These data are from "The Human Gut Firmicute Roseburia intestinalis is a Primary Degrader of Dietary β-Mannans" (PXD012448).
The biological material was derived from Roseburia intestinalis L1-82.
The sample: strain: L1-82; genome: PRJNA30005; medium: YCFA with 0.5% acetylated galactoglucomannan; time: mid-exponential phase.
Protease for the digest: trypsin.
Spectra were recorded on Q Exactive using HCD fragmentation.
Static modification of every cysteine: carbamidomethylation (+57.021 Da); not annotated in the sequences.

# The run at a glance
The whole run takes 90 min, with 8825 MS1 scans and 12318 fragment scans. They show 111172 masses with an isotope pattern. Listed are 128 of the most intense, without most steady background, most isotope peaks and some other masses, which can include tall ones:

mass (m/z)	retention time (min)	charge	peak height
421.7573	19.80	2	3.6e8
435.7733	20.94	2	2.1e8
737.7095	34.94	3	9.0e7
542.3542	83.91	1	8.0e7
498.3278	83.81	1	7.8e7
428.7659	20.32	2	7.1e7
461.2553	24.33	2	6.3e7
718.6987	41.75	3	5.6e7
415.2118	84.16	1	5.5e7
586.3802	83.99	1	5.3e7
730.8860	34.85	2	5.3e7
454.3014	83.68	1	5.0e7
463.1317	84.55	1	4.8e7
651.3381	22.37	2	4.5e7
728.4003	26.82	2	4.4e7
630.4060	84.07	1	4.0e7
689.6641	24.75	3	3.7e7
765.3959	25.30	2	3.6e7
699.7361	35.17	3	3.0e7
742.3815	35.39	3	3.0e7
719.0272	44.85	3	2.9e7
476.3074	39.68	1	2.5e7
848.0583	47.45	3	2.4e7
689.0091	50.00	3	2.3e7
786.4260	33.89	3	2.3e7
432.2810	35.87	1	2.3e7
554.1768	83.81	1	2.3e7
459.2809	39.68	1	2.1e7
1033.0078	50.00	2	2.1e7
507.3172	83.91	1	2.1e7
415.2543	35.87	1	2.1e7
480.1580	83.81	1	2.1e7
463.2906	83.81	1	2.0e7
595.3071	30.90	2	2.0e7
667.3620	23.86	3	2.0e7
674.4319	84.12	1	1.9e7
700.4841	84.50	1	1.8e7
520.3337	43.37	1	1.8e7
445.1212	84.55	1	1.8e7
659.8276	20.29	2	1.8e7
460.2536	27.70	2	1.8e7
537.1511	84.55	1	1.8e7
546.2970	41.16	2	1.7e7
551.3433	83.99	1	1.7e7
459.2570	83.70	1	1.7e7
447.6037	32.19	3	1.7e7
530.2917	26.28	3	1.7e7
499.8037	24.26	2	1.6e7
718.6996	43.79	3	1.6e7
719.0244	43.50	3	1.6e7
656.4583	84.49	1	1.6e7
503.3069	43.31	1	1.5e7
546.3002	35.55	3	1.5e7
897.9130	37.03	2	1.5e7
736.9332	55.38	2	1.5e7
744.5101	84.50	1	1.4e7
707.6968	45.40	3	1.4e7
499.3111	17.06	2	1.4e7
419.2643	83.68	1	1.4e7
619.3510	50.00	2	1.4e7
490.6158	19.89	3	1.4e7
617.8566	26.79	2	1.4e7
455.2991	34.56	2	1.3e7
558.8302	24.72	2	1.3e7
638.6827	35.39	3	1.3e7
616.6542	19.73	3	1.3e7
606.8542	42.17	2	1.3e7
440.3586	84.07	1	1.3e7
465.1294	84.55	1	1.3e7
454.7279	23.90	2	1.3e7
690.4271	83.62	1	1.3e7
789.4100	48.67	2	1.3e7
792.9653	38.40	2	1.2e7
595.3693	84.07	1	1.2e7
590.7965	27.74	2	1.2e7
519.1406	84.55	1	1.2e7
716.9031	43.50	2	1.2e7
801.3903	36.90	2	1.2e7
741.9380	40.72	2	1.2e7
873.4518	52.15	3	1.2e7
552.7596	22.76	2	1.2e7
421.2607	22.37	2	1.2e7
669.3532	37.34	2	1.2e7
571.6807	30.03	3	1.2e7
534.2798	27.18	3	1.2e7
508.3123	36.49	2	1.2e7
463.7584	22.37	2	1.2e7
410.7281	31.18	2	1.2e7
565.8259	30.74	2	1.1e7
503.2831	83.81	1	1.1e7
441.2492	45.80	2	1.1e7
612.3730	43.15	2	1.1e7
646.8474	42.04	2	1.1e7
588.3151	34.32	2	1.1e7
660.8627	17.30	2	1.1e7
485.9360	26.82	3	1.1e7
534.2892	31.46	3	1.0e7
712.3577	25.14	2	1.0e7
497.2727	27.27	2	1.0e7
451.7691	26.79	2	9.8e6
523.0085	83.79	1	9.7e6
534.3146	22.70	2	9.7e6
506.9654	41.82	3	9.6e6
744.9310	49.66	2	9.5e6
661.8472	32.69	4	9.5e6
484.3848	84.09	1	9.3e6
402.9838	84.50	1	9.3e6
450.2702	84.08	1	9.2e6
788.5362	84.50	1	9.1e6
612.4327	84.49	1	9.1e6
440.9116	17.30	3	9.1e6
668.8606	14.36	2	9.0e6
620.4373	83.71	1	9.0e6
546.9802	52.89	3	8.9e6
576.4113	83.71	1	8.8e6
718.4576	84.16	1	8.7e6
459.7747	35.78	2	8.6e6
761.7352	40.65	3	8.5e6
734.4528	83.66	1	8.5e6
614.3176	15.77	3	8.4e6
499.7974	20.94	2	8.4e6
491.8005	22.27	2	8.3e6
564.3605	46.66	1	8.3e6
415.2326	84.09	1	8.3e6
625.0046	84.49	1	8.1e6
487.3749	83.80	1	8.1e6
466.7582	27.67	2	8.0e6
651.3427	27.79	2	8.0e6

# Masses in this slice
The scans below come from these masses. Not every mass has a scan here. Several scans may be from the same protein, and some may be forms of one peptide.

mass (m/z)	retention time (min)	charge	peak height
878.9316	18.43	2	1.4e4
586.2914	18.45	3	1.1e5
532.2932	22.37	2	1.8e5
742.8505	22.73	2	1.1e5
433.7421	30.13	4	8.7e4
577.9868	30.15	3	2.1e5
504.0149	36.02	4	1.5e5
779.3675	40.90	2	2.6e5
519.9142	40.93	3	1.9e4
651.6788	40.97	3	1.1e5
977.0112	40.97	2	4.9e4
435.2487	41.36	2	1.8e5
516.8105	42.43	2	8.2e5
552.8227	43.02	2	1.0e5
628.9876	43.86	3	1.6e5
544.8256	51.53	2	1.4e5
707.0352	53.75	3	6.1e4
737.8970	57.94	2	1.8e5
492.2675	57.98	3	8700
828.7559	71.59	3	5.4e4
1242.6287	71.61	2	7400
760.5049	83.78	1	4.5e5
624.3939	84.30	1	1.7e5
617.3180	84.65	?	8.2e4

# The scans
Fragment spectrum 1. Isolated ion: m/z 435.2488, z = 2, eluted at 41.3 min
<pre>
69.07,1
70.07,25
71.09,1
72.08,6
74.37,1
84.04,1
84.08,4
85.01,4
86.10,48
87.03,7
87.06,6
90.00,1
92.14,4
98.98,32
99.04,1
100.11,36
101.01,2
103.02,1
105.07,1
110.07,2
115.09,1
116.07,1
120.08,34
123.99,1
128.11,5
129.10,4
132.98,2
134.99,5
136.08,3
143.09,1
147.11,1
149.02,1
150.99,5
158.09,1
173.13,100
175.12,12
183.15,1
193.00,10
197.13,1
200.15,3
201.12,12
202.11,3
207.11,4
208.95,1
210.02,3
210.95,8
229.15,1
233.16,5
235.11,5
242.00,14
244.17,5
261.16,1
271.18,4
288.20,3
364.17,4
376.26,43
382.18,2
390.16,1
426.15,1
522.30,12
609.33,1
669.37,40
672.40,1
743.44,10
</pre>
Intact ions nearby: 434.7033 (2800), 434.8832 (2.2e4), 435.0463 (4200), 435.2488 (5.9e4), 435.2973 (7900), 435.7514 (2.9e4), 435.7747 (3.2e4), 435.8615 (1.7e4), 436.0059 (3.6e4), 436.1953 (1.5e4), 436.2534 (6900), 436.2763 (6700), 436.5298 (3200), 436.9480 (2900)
Interpretation: SIFSFIR - 75%; else something unlisted - 25%
Marked peaks: L/I immonium = 86.10; F immonium = 120.08; y1-NH3 = 158.09; a2 = 173.13; y1 = 175.12; b2 = 201.12; internal-FS-CO = 207.11; internal-IF-CO = 233.16; internal-FS = 235.11; internal-IF = 261.16; y2-NH3 = 271.18; y2 = 288.20; internal-FSF-H2O = 364.17; internal-FSF = 382.18; y4 = 522.30; y5 = 669.37

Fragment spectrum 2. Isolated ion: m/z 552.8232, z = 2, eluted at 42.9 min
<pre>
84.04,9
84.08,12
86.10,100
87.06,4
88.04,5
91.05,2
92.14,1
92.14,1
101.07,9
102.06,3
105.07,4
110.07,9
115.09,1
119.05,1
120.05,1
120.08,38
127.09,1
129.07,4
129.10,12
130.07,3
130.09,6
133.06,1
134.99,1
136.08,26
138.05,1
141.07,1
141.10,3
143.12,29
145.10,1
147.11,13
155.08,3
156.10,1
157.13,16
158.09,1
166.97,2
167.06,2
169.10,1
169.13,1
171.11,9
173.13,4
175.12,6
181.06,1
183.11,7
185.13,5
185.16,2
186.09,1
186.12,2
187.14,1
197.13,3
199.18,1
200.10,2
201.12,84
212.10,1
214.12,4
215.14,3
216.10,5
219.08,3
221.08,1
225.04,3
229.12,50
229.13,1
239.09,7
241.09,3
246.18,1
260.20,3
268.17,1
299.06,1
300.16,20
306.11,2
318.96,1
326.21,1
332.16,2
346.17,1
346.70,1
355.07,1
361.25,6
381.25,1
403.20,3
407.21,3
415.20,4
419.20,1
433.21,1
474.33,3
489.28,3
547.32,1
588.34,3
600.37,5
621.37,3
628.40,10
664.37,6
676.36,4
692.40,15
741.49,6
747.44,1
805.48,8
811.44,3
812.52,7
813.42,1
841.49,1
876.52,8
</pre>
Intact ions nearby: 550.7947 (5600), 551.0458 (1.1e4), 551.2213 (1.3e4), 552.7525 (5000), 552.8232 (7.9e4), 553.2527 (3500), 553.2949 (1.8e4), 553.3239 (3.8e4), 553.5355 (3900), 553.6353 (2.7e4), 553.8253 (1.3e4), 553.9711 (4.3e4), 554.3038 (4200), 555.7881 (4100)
Interpretation: DLAIAM(+15.99)ITLK - 99%
Marked peaks: K-NH3 immonium = 84.08; L/I immonium = 86.10; a1 = 88.04; y1-H2O = 129.10; y1-NH3 = 130.09; y1 = 147.11; internal-LA-CO = 157.13; internal-LA = 185.13; internal-IT-CO = 187.14; internal-IT-H2O = 197.13; a2 = 201.12; internal-IT = 215.14; internal-AM(+15.99) = 219.08; b2 = 229.12; y2 = 260.20; b3 = 300.16; internal-IAM(+15.99) = 332.16; y6++ = 346.70; y3 = 361.25; internal-AIAM(+15.99) = 403.20; internal-AM(+15.99)IT = 433.21; y4 = 474.33; y5 = 621.37; y6-CH4SO = 628.40; y6 = 692.40; y7-CH4SO = 741.49; y7 = 805.48; y8-CH4SO = 812.52; y8 = 876.52
Probable second peptide in the scan: GAANVEIVGLM(+15.99)VSLNR/3 at m/z 553.64, with b2 = 129.07; y1 = 175.12; b3 = 200.10; y4 = 489.28; y5 = 588.34; b9 = 811.44

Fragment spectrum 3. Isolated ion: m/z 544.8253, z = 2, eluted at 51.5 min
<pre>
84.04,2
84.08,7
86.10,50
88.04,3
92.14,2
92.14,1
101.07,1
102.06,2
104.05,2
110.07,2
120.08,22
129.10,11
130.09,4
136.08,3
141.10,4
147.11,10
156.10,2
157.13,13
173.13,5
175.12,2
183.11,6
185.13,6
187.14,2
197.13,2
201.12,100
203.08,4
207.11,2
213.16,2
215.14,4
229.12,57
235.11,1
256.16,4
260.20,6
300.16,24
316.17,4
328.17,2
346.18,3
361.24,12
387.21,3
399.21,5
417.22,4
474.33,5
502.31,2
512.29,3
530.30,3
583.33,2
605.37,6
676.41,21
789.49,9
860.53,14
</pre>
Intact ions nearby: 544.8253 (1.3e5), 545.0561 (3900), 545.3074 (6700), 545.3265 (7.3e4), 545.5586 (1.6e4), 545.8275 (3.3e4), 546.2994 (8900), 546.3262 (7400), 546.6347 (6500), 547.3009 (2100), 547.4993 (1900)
Against scan 2, the neutral mass is about 16.00 Da lighter. Recurring here: scan 2's b2, b3, y1, y2, y3 and y4. Shifted by that mass: scan 2's y5 to 605.37, y6 to 676.41, y7 to 789.49, y8 to 860.53.
Interpretation: DLAIAMITLK - 99%
Marked peaks: K-NH3 immonium = 84.08; L/I immonium = 86.10; a1 = 88.04; M immonium = 104.05; y1-H2O = 129.10; y1-NH3 = 130.09; y1 = 147.11; internal-LA-CO = 157.13; internal-LA = 185.13; internal-IT-CO = 187.14; internal-IT-H2O = 197.13; a2 = 201.12; internal-AM = 203.08; internal-IT = 215.14; b2 = 229.12; internal-AIA = 256.16; y2 = 260.20; b3 = 300.16; internal-IAM = 316.17; internal-MIT-H2O = 328.17; internal-MIT = 346.18; y3 = 361.24; internal-AIAM = 387.21; internal-AMIT = 417.22; y4 = 474.33; y5 = 605.37; y6 = 676.41; y7 = 789.49; y8 = 860.53

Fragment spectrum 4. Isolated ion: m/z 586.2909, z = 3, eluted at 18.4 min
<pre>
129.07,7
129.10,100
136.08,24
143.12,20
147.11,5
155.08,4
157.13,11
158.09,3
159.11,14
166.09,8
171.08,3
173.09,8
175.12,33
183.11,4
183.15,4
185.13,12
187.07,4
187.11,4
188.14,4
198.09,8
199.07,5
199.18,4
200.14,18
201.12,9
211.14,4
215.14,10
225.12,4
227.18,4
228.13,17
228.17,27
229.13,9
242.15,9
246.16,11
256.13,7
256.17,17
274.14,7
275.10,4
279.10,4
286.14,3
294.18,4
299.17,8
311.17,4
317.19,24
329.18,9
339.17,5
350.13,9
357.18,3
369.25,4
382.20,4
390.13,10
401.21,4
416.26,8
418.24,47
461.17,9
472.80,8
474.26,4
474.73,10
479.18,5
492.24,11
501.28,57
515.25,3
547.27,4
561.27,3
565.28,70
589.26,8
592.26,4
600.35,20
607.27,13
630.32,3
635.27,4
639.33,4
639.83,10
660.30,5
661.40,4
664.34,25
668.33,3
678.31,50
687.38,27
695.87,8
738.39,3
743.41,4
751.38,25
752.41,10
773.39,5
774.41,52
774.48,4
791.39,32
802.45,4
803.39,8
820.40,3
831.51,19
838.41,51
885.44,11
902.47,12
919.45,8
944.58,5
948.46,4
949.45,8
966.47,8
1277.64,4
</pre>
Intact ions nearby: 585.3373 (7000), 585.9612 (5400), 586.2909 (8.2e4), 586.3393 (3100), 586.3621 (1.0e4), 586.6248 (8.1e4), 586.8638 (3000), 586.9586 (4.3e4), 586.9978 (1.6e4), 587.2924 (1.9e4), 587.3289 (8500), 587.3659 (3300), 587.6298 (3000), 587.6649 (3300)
Interpretation: AKEYDALQSSVM(+15.99)TAAR - 99%
Marked peaks: Y immonium = 136.08; internal-TA-H2O = 155.08; internal-AL-CO = 157.13; y1-NH3 = 158.09; internal-SV-CO = 159.11; internal-TA = 173.09; y1 = 175.12; b2-NH3 = 183.11; internal-AL = 185.13; internal-DA = 187.07; internal-SV = 187.11; b2 = 200.14; y2-NH3 = 229.13; internal-LQ = 242.15; y2 = 246.16; y5-H2O++ = 274.14; internal-YD = 279.10; b3-H2O = 311.17; y3 = 317.19; b3 = 329.18; internal-YDA = 350.13; y4-NH3 = 401.21; y4 = 418.24; y9-H2O++ = 474.73; internal-EYDA = 479.18; b4 = 492.24; y5-CH4SO = 501.28; b10++ = 547.27; y5 = 565.28; b5-H2O = 589.26; y6-CH4SO = 600.35; b5 = 607.27; b6-H2O = 660.30; y6 = 664.34; b6 = 678.31; y7-CH4SO = 687.38; y7 = 751.38; b7-H2O = 773.39; y8-CH4SO = 774.41; b7 = 791.39; y8-H2O = 820.40; y8 = 838.41; y9-CH4SO = 902.47; b8 = 919.45; y9-H2O = 948.46; y9 = 966.47

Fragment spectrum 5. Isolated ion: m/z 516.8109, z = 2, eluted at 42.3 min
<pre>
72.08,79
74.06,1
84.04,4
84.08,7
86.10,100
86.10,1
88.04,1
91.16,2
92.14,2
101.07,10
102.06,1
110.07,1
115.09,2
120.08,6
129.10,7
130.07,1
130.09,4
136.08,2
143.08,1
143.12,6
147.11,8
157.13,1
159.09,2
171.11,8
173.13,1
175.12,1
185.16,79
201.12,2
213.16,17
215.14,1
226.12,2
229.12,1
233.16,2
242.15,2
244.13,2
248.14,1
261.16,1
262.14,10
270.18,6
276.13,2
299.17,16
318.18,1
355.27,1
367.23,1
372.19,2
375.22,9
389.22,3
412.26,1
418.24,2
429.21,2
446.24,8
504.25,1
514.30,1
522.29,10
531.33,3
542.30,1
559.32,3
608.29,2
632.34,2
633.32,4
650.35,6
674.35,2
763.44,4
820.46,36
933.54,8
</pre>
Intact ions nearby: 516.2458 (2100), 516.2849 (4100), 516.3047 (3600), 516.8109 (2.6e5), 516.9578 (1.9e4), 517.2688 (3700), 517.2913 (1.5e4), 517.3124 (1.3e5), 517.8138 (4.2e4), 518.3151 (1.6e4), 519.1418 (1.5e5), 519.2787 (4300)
Interpretation: VLGLQFLDK - 99%
Marked peaks: V immonium = 72.08; Q-NH3 immonium = 84.04; K-NH3 immonium = 84.08; L/I immonium = 86.10; D immonium = 88.04; Q immonium = 101.07; F immonium = 120.08; y1-H2O = 129.10; y1-NH3 = 130.09; internal-LG-CO = 143.12; y1 = 147.11; internal-LG = 171.11; a2 = 185.16; internal-LD-CO = 201.12; b2 = 213.16; internal-LD = 229.12; internal-FL-CO = 233.16; internal-LQ = 242.15; y2-H2O = 244.13; internal-QF-CO = 248.14; internal-FL = 261.16; y2 = 262.14; b3 = 270.18; internal-QF = 276.13; internal-GLQ = 299.17; y3 = 375.22; internal-LQF = 389.22; internal-LGLQ = 412.26; internal-GLQF = 446.24; internal-QFLD = 504.25; y4 = 522.29; y5-H2O = 632.34; y5-NH3 = 633.32; y5 = 650.35; y6 = 763.44; y7 = 820.46; y8 = 933.54

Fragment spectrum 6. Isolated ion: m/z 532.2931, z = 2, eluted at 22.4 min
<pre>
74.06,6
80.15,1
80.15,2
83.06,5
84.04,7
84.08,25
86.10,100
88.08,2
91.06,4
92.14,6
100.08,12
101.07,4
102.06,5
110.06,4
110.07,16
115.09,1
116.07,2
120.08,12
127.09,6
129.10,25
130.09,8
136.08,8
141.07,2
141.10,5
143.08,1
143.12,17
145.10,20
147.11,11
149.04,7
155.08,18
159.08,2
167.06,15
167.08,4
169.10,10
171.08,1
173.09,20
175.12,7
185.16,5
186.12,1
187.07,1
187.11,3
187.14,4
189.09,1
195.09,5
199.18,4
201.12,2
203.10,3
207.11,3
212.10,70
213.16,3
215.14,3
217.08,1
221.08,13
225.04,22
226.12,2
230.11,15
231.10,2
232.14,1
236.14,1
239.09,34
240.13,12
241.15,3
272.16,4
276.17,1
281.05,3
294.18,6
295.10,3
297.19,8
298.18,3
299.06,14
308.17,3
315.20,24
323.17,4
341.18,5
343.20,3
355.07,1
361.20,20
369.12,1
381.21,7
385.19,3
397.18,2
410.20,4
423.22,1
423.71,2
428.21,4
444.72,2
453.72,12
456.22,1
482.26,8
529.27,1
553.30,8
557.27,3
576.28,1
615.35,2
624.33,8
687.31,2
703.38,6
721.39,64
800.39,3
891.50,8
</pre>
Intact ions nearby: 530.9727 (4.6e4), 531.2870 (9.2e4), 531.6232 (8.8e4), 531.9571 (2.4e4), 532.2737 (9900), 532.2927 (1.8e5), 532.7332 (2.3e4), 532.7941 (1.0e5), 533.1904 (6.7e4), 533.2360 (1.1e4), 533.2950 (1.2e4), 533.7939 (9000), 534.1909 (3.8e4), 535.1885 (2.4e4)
Interpretation: ATGLPAATSFK - 99%
Marked peaks: T immonium = 74.06; K-NH3 immonium = 84.08; L/I immonium = 86.10; internal-AA-CO = 115.09; F immonium = 120.08; y1-H2O = 129.10; y1-NH3 = 130.09; internal-TG-H2O = 141.07; internal-PA-CO = 141.10; internal-AA = 143.08; a2 = 145.10; y1 = 147.11; b2-H2O = 155.08; internal-TG = 159.08; internal-PA = 169.10; internal-TS-H2O = 171.08; b2 = 173.09; internal-TS = 189.09; b3-H2O = 212.10; b3 = 230.11; internal-PAA = 240.13; internal-TGL = 272.16; y2-H2O = 276.17; y2 = 294.18; a4 = 315.20; internal-PAAT = 341.18; b4 = 343.20; y7++ = 361.20; y3 = 381.21; internal-PAATS = 428.21; y4 = 482.26; y5 = 553.30; y6 = 624.33; y7-H2O = 703.38; y7 = 721.39; y9 = 891.50

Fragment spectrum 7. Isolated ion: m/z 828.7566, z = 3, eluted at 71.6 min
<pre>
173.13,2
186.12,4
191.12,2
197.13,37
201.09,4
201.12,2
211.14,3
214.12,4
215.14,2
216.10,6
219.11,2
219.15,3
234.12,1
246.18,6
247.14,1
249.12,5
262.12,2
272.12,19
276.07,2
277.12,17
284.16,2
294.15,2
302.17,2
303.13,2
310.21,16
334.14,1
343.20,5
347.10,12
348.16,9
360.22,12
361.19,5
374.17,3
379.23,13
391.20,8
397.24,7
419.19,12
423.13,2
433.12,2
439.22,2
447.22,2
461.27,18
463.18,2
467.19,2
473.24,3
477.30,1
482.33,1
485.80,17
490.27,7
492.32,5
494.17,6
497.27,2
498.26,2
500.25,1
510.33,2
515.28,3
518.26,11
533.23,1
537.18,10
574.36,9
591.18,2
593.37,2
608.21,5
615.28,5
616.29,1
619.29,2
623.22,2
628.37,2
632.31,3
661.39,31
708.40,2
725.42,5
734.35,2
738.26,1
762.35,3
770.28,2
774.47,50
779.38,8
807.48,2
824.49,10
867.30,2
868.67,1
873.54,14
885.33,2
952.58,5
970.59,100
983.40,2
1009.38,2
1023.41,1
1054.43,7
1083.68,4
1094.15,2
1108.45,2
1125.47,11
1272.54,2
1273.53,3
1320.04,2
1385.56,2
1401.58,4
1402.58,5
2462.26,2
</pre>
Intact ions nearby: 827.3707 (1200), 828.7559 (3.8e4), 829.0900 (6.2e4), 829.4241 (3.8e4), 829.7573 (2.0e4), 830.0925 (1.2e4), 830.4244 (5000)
Interpretation: AAEFVNFCDAFEIPVLSLTNVK - 99%
Marked peaks: internal-LS-CO = 173.13; internal-VN-CO = 186.12; internal-AF-CO = 191.12; internal-PV = 197.13; internal-AE = 201.09; internal-LS = 201.12; internal-IP = 211.14; internal-VN = 214.12; internal-LT = 215.14; internal-TN = 216.10; internal-AF = 219.11; internal-FV-CO = 219.15; internal-NF-CO = 234.12; y2 = 246.18; internal-FV = 247.14; internal-EF-CO = 249.12; internal-NF = 262.12; b3 = 272.12; internal-CD = 276.07; internal-EF = 277.12; internal-SLT-H2O = 284.16; internal-SLT = 302.17; internal-IPV = 310.21; internal-DAF = 334.14; y3-NH3 = 343.20; internal-CDA = 347.10; internal-AEF = 348.16; y3 = 360.22; internal-FVN = 361.19; a4 = 391.20; internal-PVLS = 397.24; b4 = 419.19; internal-FCD = 423.13; internal-AEFV = 447.22; y4 = 461.27; internal-DAFE = 463.18; y9++ = 485.80; a5 = 490.27; internal-FCDA = 494.17; b5-H2O = 500.25; internal-PVLSL = 510.33; b5 = 518.26; internal-NFCD = 537.18; y5 = 574.36; b6-NH3 = 615.28; b6 = 632.31; y6 = 661.39; b7-NH3 = 762.35; y7 = 774.47; b7 = 779.38; y8 = 873.54; y9-H2O = 952.58; y9 = 970.59; b9 = 1054.43; y10 = 1083.68; b10-NH3 = 1108.45; b10 = 1125.47; b11 = 1272.54; b11 M+1 = 1273.53; b12 = 1401.58; b12 M+1 = 1402.58

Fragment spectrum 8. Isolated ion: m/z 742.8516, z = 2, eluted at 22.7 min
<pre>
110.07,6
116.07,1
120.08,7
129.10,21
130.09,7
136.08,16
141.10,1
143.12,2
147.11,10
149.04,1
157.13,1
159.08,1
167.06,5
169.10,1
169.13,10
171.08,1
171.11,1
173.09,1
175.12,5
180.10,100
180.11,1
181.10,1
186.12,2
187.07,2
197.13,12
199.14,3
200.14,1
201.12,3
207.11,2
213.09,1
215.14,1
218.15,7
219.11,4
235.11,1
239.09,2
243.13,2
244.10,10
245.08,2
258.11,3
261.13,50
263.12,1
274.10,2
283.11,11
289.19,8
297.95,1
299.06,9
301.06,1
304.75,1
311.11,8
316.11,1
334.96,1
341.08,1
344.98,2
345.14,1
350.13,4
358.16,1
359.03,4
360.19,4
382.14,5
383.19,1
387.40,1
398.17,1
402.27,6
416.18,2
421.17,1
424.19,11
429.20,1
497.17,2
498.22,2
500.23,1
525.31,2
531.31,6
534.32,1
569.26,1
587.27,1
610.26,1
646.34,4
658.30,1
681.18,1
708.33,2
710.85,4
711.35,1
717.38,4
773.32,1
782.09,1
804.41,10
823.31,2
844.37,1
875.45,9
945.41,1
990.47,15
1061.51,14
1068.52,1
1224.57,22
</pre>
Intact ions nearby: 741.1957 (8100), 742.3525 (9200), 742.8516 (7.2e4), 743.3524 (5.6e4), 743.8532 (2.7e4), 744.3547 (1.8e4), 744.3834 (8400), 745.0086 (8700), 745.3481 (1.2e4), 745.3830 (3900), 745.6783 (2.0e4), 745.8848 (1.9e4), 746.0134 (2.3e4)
Interpretation: IM(+15.99)YADASADELAAK - 99%
Marked peaks: y1-H2O = 129.10; y1-NH3 = 130.09; Y immonium = 136.08; y1 = 147.11; b2-CH4SO = 197.13; y2-H2O = 200.14; y2-NH3 = 201.12; y2 = 218.15; internal-ADA = 258.11; b2 = 261.13; internal-DAS = 274.10; y3 = 289.19; internal-ADE = 316.11; internal-ADAS = 345.14; internal-YAD = 350.13; internal-DEL = 358.16; b3-CH4SO = 360.19; internal-M(+15.99)YA = 382.14; y4 = 402.27; internal-YADA = 421.17; b3 = 424.19; internal-ADEL = 429.20; internal-M(+15.99)YAD = 497.17; y5 = 531.31; b5 = 610.26; y6 = 646.34; p-CH4SO++ = 710.85; y7 = 717.38; y8 = 804.41; y9 = 875.45; y10 = 990.47; y11 = 1061.51; y12 = 1224.57

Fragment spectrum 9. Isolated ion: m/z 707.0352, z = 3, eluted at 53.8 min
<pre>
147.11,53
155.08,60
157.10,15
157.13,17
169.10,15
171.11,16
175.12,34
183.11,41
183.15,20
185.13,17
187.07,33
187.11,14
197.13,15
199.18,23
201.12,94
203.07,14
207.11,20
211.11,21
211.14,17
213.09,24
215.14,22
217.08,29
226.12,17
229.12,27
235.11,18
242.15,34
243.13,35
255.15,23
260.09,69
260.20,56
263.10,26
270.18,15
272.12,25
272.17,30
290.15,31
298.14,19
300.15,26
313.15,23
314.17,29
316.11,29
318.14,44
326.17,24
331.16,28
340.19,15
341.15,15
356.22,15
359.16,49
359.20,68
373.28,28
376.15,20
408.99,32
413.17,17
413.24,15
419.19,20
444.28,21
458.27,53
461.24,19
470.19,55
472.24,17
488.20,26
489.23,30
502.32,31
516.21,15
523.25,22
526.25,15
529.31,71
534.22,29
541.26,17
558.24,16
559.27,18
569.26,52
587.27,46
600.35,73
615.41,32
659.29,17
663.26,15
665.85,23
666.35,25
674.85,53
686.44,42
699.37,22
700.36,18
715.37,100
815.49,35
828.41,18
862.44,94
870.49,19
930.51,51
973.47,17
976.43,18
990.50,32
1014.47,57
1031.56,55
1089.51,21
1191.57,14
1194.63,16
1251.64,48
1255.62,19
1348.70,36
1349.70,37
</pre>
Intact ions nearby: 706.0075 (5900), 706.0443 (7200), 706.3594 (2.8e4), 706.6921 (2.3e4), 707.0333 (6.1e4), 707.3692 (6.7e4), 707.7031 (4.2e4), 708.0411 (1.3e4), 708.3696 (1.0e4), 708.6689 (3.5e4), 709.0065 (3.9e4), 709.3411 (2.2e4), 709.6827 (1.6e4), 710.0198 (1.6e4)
Interpretation: EVSDGVIAPGYTDEALEILK - 99%
Marked peaks: y1 = 147.11; a2 = 201.12; b2-H2O = 211.11; internal-APG = 226.12; b2 = 229.12; internal-SDG = 260.09; y2 = 260.20; internal-GVI = 270.18; internal-DGV = 272.12; b3-H2O = 298.14; internal-EAL = 314.17; internal-DEA = 316.11; internal-PGY = 318.14; internal-LEI = 356.22; internal-VSDG = 359.16; y3 = 373.28; b4-H2O = 413.17; internal-PGYT = 419.19; b5-H2O = 470.19; b5 = 488.20; y4 = 502.32; internal-PGYTD = 534.22; a6 = 559.27; b6-H2O = 569.26; b6 = 587.27; y5 = 615.41; internal-PGYTDE = 663.26; y12-H2O++ = 665.85; y12-H2O++ M+1 = 666.35; y12++ = 674.85; y6 = 686.44; y7 = 815.49; y8 = 930.51; y9 = 1031.56; y10 = 1194.63; y11 = 1251.64; y12 = 1348.70; y12 M+1 = 1349.70
Probable second peptide in the scan: YPDLPIEGELQFDAAVSPR/3 at m/z 706.36, with y1 = 175.12; y2 = 272.17; y3 = 359.20; b3 = 376.15; y4 = 458.27; b4 = 489.23; y5 = 529.31; y6 = 600.35; b6 = 699.37; y7 = 715.37; b7 = 828.41; y8 = 862.44; y9 = 990.50; b9 = 1014.47; b11 = 1255.62

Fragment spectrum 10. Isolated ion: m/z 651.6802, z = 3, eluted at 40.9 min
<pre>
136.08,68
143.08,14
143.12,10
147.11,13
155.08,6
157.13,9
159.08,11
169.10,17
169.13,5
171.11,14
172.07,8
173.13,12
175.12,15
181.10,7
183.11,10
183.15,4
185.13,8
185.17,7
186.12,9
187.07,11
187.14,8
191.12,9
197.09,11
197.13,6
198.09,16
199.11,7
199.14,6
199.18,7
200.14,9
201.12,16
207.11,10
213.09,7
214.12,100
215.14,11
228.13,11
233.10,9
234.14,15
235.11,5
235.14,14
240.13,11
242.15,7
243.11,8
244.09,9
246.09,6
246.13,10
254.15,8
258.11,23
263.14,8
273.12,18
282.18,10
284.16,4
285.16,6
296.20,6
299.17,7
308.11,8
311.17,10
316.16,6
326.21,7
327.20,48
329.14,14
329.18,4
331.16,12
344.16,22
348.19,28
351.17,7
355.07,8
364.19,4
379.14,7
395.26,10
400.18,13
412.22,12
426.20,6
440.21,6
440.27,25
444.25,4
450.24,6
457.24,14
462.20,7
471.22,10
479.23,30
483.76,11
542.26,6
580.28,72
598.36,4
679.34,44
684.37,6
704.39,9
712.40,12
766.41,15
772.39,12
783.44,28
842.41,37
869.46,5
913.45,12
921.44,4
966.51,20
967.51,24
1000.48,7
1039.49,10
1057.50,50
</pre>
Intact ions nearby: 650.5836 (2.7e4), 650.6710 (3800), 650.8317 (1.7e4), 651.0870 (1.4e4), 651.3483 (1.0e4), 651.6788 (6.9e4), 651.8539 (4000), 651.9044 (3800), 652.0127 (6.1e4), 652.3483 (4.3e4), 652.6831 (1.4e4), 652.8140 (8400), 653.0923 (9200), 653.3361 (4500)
Interpretation: VNLITGNAIGSAYVTMNSK - 99%
Marked peaks: Y immonium = 136.08; internal-IG-CO = 143.12; y1 = 147.11; internal-AI-CO = 157.13; internal-TG = 159.08; internal-IG = 171.11; internal-GN = 172.07; internal-VT-CO = 173.13; internal-VT-H2O = 183.11; internal-AI = 185.13; a2 = 186.12; internal-IT-CO = 187.14; b2-NH3 = 197.09; internal-IT-H2O = 197.13; internal-NL-CO = 200.14; internal-VT = 201.12; internal-AY-CO = 207.11; b2 = 214.12; internal-IT = 215.14; internal-NL = 228.13; internal-TM = 233.10; y2 = 234.14; internal-AY = 235.11; internal-YV-CO = 235.14; internal-AIG = 242.15; internal-GNA = 243.11; internal-MN = 246.09; internal-YV = 263.14; internal-TGN = 273.12; internal-NAI = 299.17; b3 = 327.20; internal-AIGS = 329.18; y3-NH3 = 331.16; internal-TGNA = 344.16; y3 = 348.19; internal-YVT = 364.19; y4-NH3 = 462.20; y4 = 479.23; y5 = 580.28; b6 = 598.36; y6 = 679.34; b7 = 712.40; b8-NH3 = 766.41; b8 = 783.44; y7 = 842.41; y8 = 913.45; y9 = 1000.48; y10-H2O = 1039.49; y10 = 1057.50

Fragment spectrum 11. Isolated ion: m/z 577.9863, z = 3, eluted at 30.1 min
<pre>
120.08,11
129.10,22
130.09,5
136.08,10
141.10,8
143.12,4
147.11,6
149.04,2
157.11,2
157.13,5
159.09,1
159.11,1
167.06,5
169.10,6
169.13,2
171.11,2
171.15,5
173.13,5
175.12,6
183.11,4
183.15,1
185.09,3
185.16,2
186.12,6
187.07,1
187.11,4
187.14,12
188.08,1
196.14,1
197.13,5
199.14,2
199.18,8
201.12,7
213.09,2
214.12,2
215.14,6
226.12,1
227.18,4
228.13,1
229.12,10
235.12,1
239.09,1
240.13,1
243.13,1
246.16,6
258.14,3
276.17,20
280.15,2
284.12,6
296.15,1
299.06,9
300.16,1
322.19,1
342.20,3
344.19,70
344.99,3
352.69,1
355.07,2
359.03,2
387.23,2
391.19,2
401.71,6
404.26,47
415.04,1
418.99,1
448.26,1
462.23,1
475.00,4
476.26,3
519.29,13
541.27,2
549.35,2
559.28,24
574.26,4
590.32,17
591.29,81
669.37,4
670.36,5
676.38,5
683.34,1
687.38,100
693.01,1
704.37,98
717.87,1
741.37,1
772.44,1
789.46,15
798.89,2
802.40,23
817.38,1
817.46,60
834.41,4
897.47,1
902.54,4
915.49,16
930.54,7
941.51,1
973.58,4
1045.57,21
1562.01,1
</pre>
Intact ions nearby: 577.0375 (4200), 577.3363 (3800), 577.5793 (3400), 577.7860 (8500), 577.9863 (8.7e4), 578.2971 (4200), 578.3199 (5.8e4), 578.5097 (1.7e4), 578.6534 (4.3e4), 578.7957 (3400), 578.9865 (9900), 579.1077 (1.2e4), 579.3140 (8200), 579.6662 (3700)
Interpretation: RGYVDLILDPADTRK - 99%
Marked peaks: y1-H2O = 129.10; y1-NH3 = 130.09; Y immonium = 136.08; internal-PA-CO = 141.10; y1 = 147.11; internal-PA = 169.10; internal-DP-CO = 185.09; internal-AD = 187.07; internal-LI-CO = 199.18; internal-DL-CO = 201.12; internal-DP = 213.09; internal-LI = 227.18; internal-DL = 229.12; internal-DPA = 284.12; b5++ = 296.15; internal-DLI = 342.20; y6++ = 344.19; b6++ = 352.69; y3-NH3 = 387.23; y7++ = 401.71; y3 = 404.26; a4 = 448.26; b4 = 476.26; y4 = 519.29; internal-PADTR = 541.27; b5-NH3 = 574.26; y5 = 590.32; b5 = 591.29; y6-H2O = 669.37; y6-NH3 = 670.36; a6 = 676.38; y6 = 687.38; b6 = 704.37; a7 = 789.46; y7 = 802.40; b7 = 817.46; y8-H2O = 897.47; a8 = 902.54; y8 = 915.49; b8 = 930.54; b9 = 1045.57

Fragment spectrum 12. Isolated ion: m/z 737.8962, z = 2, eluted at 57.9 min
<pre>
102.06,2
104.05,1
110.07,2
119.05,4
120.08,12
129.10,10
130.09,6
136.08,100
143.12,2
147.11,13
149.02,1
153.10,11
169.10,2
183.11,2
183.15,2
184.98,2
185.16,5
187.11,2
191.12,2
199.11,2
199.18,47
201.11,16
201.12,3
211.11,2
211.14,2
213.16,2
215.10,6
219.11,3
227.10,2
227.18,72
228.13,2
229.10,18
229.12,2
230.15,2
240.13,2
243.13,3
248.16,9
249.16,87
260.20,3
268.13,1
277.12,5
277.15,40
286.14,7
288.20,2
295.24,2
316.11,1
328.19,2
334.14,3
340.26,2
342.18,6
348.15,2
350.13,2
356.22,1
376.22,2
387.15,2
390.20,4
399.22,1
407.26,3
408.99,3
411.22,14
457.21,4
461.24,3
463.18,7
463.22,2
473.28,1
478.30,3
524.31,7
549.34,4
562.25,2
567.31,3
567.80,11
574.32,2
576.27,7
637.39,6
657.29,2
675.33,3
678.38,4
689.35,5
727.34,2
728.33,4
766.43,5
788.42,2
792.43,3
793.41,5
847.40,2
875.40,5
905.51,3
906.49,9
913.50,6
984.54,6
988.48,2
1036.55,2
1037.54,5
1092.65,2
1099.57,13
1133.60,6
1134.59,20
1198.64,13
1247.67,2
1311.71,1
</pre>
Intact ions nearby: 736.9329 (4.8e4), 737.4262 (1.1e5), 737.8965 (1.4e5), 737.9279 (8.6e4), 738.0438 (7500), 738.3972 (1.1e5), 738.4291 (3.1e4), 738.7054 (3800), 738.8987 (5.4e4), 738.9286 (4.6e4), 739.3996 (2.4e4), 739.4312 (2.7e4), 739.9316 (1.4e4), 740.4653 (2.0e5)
Interpretation: YLVDAFELLYTK - 99%
Marked peaks: E immonium = 102.06; F immonium = 120.08; y1-H2O = 129.10; y1-NH3 = 130.09; Y immonium = 136.08; y1 = 147.11; internal-LV-CO = 185.16; internal-VD-CO = 187.11; internal-AF-CO = 191.12; internal-LV = 213.16; internal-VD = 215.10; internal-AF = 219.11; y2-H2O = 230.15; internal-EL = 243.13; y2 = 248.16; a2 = 249.16; internal-FE = 277.12; b2 = 277.15; internal-VDA = 286.14; internal-LVD = 328.19; internal-DAF = 334.14; internal-AFE = 348.15; internal-ELL = 356.22; b3 = 376.22; internal-FEL = 390.20; internal-LVDA = 399.22; y3 = 411.22; internal-AFEL = 461.24; internal-DAFE = 463.18; y4 = 524.31; y5 = 637.39; y6 = 766.43; y7 = 913.50; y8 = 984.54; y9 = 1099.57; y10 = 1198.64; y11 = 1311.71
Probable second peptide in the scan: ILIPMINEAAFIK/2 at m/z 736.93, with b2 = 227.18; y2 = 260.20; b3 = 340.26; y3 = 407.26; y4 = 478.30; y5 = 549.34; y6 = 678.38; y7 = 792.43; y8 = 905.51; y9 = 1036.55; y10 = 1133.60

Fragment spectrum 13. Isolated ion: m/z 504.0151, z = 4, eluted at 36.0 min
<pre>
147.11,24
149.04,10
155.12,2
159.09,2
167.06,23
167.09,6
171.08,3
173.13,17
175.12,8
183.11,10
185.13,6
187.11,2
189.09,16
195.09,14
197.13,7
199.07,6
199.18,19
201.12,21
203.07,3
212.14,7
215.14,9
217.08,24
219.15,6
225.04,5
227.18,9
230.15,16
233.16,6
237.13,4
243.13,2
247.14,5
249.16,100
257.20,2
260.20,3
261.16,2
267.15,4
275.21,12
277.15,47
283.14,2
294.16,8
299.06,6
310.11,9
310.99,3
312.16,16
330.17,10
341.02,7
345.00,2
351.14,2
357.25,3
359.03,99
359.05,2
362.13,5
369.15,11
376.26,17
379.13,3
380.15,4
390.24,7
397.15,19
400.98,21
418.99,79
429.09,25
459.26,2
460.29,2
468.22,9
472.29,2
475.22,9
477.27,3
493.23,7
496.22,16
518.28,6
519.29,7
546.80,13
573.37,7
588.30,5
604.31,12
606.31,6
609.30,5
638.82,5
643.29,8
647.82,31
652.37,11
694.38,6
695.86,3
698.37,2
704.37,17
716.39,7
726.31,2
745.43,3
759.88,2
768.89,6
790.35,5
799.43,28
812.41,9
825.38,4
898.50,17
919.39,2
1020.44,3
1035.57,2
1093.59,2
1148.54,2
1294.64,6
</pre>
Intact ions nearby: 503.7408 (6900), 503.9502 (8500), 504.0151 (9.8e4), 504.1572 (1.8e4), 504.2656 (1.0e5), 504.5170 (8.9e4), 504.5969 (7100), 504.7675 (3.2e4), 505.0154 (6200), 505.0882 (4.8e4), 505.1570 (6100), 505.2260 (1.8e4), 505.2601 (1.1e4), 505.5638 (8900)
Interpretation: YLLSEISDGHVFFETKK - 99%
Marked peaks: y1 = 147.11; a2 = 249.16; y2-H2O = 257.20; y6+++ = 267.15; y2 = 275.21; b2 = 277.15; internal-GHV = 294.16; internal-DGH = 310.11; internal-LSE-H2O = 312.16; internal-LSE = 330.17; y3 = 376.26; b3 = 390.24; internal-SDGH = 397.15; b4-H2O = 459.26; b4 = 477.27; y8++ = 518.28; y9++ = 546.80; b5-H2O = 588.30; y10++ = 604.31; b5 = 606.31; y11-H2O++ = 638.82; y11++ = 647.82; y5 = 652.37; y12++ = 704.37; y13-H2O++ = 759.88; y13++ = 768.89; y6 = 799.43; y14++ = 812.41; y7 = 898.50; y8 = 1035.57; y11 = 1294.64

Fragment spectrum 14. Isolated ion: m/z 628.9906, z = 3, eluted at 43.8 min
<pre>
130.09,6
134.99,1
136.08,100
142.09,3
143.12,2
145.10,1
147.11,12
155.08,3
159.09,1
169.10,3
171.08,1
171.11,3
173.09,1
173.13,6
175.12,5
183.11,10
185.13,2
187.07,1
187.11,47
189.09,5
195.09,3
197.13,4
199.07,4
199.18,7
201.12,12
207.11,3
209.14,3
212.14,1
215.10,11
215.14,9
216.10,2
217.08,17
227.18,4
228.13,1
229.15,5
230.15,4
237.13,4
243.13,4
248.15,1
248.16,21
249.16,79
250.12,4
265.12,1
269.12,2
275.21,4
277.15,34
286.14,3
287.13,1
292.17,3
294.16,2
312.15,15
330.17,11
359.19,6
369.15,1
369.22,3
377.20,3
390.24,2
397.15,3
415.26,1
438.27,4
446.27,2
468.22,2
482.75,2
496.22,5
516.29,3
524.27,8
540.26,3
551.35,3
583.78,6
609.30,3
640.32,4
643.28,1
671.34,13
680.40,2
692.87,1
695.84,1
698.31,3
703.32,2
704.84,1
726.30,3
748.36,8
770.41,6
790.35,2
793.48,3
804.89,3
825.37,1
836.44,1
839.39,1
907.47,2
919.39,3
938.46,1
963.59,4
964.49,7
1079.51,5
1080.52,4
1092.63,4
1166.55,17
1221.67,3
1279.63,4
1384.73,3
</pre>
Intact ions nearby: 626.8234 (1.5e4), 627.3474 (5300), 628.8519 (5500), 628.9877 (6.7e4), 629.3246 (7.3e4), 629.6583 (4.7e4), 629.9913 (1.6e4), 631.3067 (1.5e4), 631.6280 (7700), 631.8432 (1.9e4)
Relative to scan 13, this peptide measures about 128.08 Da lighter. The peaks in common include that scan's b2, b3 and y1. Moved by the same mass, divided by the ion's charge: that scan's y6 to 671.34 (y5 here), y7 to 770.41 (y6 here), y8 to 907.47 (y7 here), y9++ to 482.75 (y8++ here), y10++ to 540.26 (y9++ here).
Interpretation: YLLSEISDGHVFFETK - 90%
Marked peaks: y1-NH3 = 130.09; Y immonium = 136.08; y1 = 147.11; internal-LS-CO = 173.13; internal-LS-H2O = 183.11; internal-SE-CO = 189.09; internal-GH = 195.09; internal-SE-H2O = 199.07; internal-LL-CO = 199.18; internal-LS = 201.12; internal-HV-CO = 209.14; internal-EI-CO = 215.14; internal-SE = 217.08; internal-LL = 227.18; y2-H2O = 230.15; internal-HV = 237.13; internal-EI = 243.13; y2 = 248.16; a2 = 249.16; b2 = 277.15; internal-GHV = 294.16; internal-LSE-H2O = 312.15; internal-LSE = 330.17; y3-H2O = 359.19; y3 = 377.20; b3 = 390.24; internal-SDGH = 397.15; y8++ = 482.75; y4 = 524.27; y9++ = 540.26; y10++ = 583.78; y11++ = 640.32; y5 = 671.34; y12-H2O++ = 695.84; y12++ = 704.84; y13++ = 748.36; y6 = 770.41; y14++ = 804.89; y7 = 907.47; y8 = 964.49; y9 = 1079.51; y10 = 1166.55; y11 = 1279.63

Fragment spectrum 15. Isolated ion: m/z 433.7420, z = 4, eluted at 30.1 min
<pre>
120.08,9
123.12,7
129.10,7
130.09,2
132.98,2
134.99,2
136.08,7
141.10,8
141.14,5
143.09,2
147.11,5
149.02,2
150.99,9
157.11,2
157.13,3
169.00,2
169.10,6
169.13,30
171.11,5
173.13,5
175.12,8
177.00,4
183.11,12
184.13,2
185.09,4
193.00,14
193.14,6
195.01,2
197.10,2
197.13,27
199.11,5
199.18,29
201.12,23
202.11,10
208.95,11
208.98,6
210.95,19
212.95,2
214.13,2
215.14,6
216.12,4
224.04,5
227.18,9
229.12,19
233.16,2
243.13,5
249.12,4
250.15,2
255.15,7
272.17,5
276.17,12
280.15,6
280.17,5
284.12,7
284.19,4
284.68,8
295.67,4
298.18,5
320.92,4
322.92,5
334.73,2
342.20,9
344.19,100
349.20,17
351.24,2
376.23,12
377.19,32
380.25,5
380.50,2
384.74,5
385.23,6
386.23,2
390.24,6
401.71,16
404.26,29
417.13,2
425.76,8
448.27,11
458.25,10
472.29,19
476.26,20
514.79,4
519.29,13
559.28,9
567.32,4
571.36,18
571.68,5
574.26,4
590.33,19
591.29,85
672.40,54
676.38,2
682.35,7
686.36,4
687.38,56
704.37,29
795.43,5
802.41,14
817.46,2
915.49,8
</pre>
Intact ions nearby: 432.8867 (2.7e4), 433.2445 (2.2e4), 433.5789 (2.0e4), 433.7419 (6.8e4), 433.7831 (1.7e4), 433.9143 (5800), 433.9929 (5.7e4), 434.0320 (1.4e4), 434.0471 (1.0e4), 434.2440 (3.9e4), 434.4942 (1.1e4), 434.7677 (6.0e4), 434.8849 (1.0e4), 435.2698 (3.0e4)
Same neutral mass as scan 11, at another charge and at about the same time. Recurring here: that scan's y3, y4, y5, y6, y6++, y7, y7++ and y8.
Interpretation: RGYVDLILDPADTRK - 99%
Marked peaks: y1-H2O = 129.10; y1-NH3 = 130.09; Y immonium = 136.08; internal-PA-CO = 141.10; y1 = 147.11; internal-PA = 169.10; b2-NH3 = 197.10; internal-LI-CO = 199.18; internal-DL-CO = 201.12; b2 = 214.13; internal-LI = 227.18; internal-DL = 229.12; internal-DPA = 284.12; y5++ = 295.67; internal-DLI = 342.20; y6++ = 344.19; a3 = 349.20; b3 = 377.19; y7++ = 401.71; y3 = 404.26; a4 = 448.27; y8++ = 458.25; b4 = 476.26; y9++ = 514.79; y4 = 519.29; b5-NH3 = 574.26; y5 = 590.33; b5 = 591.29; a6 = 676.38; b6-H2O = 686.36; y6 = 687.38; b6 = 704.37; y7 = 802.41; b7 = 817.46; y8 = 915.49

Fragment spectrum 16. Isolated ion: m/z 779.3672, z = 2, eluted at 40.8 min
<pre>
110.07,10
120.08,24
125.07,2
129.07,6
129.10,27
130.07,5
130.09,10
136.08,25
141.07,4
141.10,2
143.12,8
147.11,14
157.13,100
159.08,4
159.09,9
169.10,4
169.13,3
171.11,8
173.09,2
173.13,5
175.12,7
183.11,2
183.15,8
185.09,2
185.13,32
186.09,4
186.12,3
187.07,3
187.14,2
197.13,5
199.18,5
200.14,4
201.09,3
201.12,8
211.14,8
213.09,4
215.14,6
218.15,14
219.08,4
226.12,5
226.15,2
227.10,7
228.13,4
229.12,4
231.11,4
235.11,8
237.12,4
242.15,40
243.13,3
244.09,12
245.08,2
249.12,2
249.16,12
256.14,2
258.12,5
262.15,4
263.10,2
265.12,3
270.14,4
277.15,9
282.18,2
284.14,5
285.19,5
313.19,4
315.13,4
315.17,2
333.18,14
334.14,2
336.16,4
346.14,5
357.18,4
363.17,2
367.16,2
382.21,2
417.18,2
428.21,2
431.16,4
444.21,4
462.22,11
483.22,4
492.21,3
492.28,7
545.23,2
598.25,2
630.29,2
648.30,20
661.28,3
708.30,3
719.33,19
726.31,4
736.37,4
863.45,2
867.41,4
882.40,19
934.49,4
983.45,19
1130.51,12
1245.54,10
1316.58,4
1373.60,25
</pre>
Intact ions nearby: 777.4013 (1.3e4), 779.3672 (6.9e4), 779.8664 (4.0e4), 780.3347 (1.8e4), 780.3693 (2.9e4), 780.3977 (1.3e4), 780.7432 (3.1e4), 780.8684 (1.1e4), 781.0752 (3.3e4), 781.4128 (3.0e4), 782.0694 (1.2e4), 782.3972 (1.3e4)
Interpretation: AIGADFTYAWEDAK - 99%
Marked peaks: F immonium = 120.08; internal-GA = 129.07; y1-H2O = 129.10; y1-NH3 = 130.09; Y immonium = 136.08; internal-IG-CO = 143.12; y1 = 147.11; a2 = 157.13; internal-AD-CO = 159.08; W immonium = 159.09; internal-IG = 171.11; b2 = 185.13; internal-AD = 187.07; y2-H2O = 200.14; y2-NH3 = 201.12; y2 = 218.15; internal-FT-H2O = 231.11; internal-YA = 235.11; internal-TY-CO = 237.12; b3 = 242.15; internal-GAD = 244.09; internal-ED = 245.08; internal-FT = 249.12; internal-AW = 258.12; internal-DF = 263.10; internal-TY = 265.12; a4 = 285.19; b4 = 313.19; y3-H2O = 315.17; y3 = 333.18; internal-ADF = 334.14; internal-TYA = 336.16; internal-IGAD = 357.18; b5 = 428.21; internal-WED = 431.16; y4-H2O = 444.21; y4 = 462.22; y8-H2O++ = 483.22; y5-H2O = 630.29; y5 = 648.30; y6 = 719.33; y7 = 882.40; y8 = 983.45; y9 = 1130.51; y10 = 1245.54; y11 = 1316.58; y12 = 1373.60

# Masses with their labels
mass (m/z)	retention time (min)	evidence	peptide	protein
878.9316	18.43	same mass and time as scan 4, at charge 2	AKEYDALQSSVM(+15.99)TAAR	Carboxyl transferase domain protein (C7GDI9)
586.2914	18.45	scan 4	AKEYDALQSSVM(+15.99)TAAR	Carboxyl transferase domain protein (C7GDI9)
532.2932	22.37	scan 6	ATGLPAATSFK	purH
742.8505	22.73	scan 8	IM(+15.99)YADASADELAAK	Carboxyl transferase domain protein (C7GDI9)
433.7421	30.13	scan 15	RGYVDLILDPADTRK	Carboxyl transferase domain protein (C7GDI9)
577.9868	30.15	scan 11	RGYVDLILDPADTRK	Carboxyl transferase domain protein (C7GDI9)
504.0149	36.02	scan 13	YLLSEISDGHVFFETKK	Carboxyl transferase domain protein (C7GDI9)
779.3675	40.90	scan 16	AIGADFTYAWEDAK	Carboxyl transferase domain protein (C7GDI9)
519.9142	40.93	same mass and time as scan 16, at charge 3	AIGADFTYAWEDAK	Carboxyl transferase domain protein (C7GDI9)
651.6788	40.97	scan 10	VNLITGNAIGSAYVTMNSK	Carboxyl transferase domain protein (C7GDI9)
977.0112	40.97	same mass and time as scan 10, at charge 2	VNLITGNAIGSAYVTMNSK	Carboxyl transferase domain protein (C7GDI9)
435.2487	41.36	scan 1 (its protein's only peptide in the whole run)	SIFSFIR (uncertain)	glgB, if the peptide is right (rests on one peptide)
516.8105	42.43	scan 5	VLGLQFLDK	purH
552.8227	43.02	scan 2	DLAIAM(+15.99)ITLK	purH
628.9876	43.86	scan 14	YLLSEISDGHVFFETK	Carboxyl transferase domain protein (C7GDI9)
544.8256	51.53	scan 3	DLAIAMITLK	purH
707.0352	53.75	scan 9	EVSDGVIAPGYTDEALEILK	purH
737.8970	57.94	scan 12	YLVDAFELLYTK	Carboxyl transferase domain protein (C7GDI9)
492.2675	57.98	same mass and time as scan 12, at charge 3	YLVDAFELLYTK	Carboxyl transferase domain protein (C7GDI9)
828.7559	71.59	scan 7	AAEFVNFCDAFEIPVLSLTNVK	Carboxyl transferase domain protein (C7GDI9)
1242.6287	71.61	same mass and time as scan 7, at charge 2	AAEFVNFCDAFEIPVLSLTNVK	Carboxyl transferase domain protein (C7GDI9)
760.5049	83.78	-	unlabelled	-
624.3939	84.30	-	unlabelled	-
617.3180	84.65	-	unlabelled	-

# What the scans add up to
- Scans 2, 3, 5, 6 and 9: 4 peptides of AICARFT/IMPCHase bienzyme (purH, C7GEX3). These scans cover residues 56-66, 136-155, 217-226 and 273-281 of its 392 residues.
- Scans 4, 7, 8, 10, 11, 12, 13, 14, 15 and 16: 9 peptides of Carboxyl transferase domain protein (ROSINTL182_07990, C7GDI9). These scans cover residues 265-281, 331-352, 383-415 and 427-483 of its 495 residues.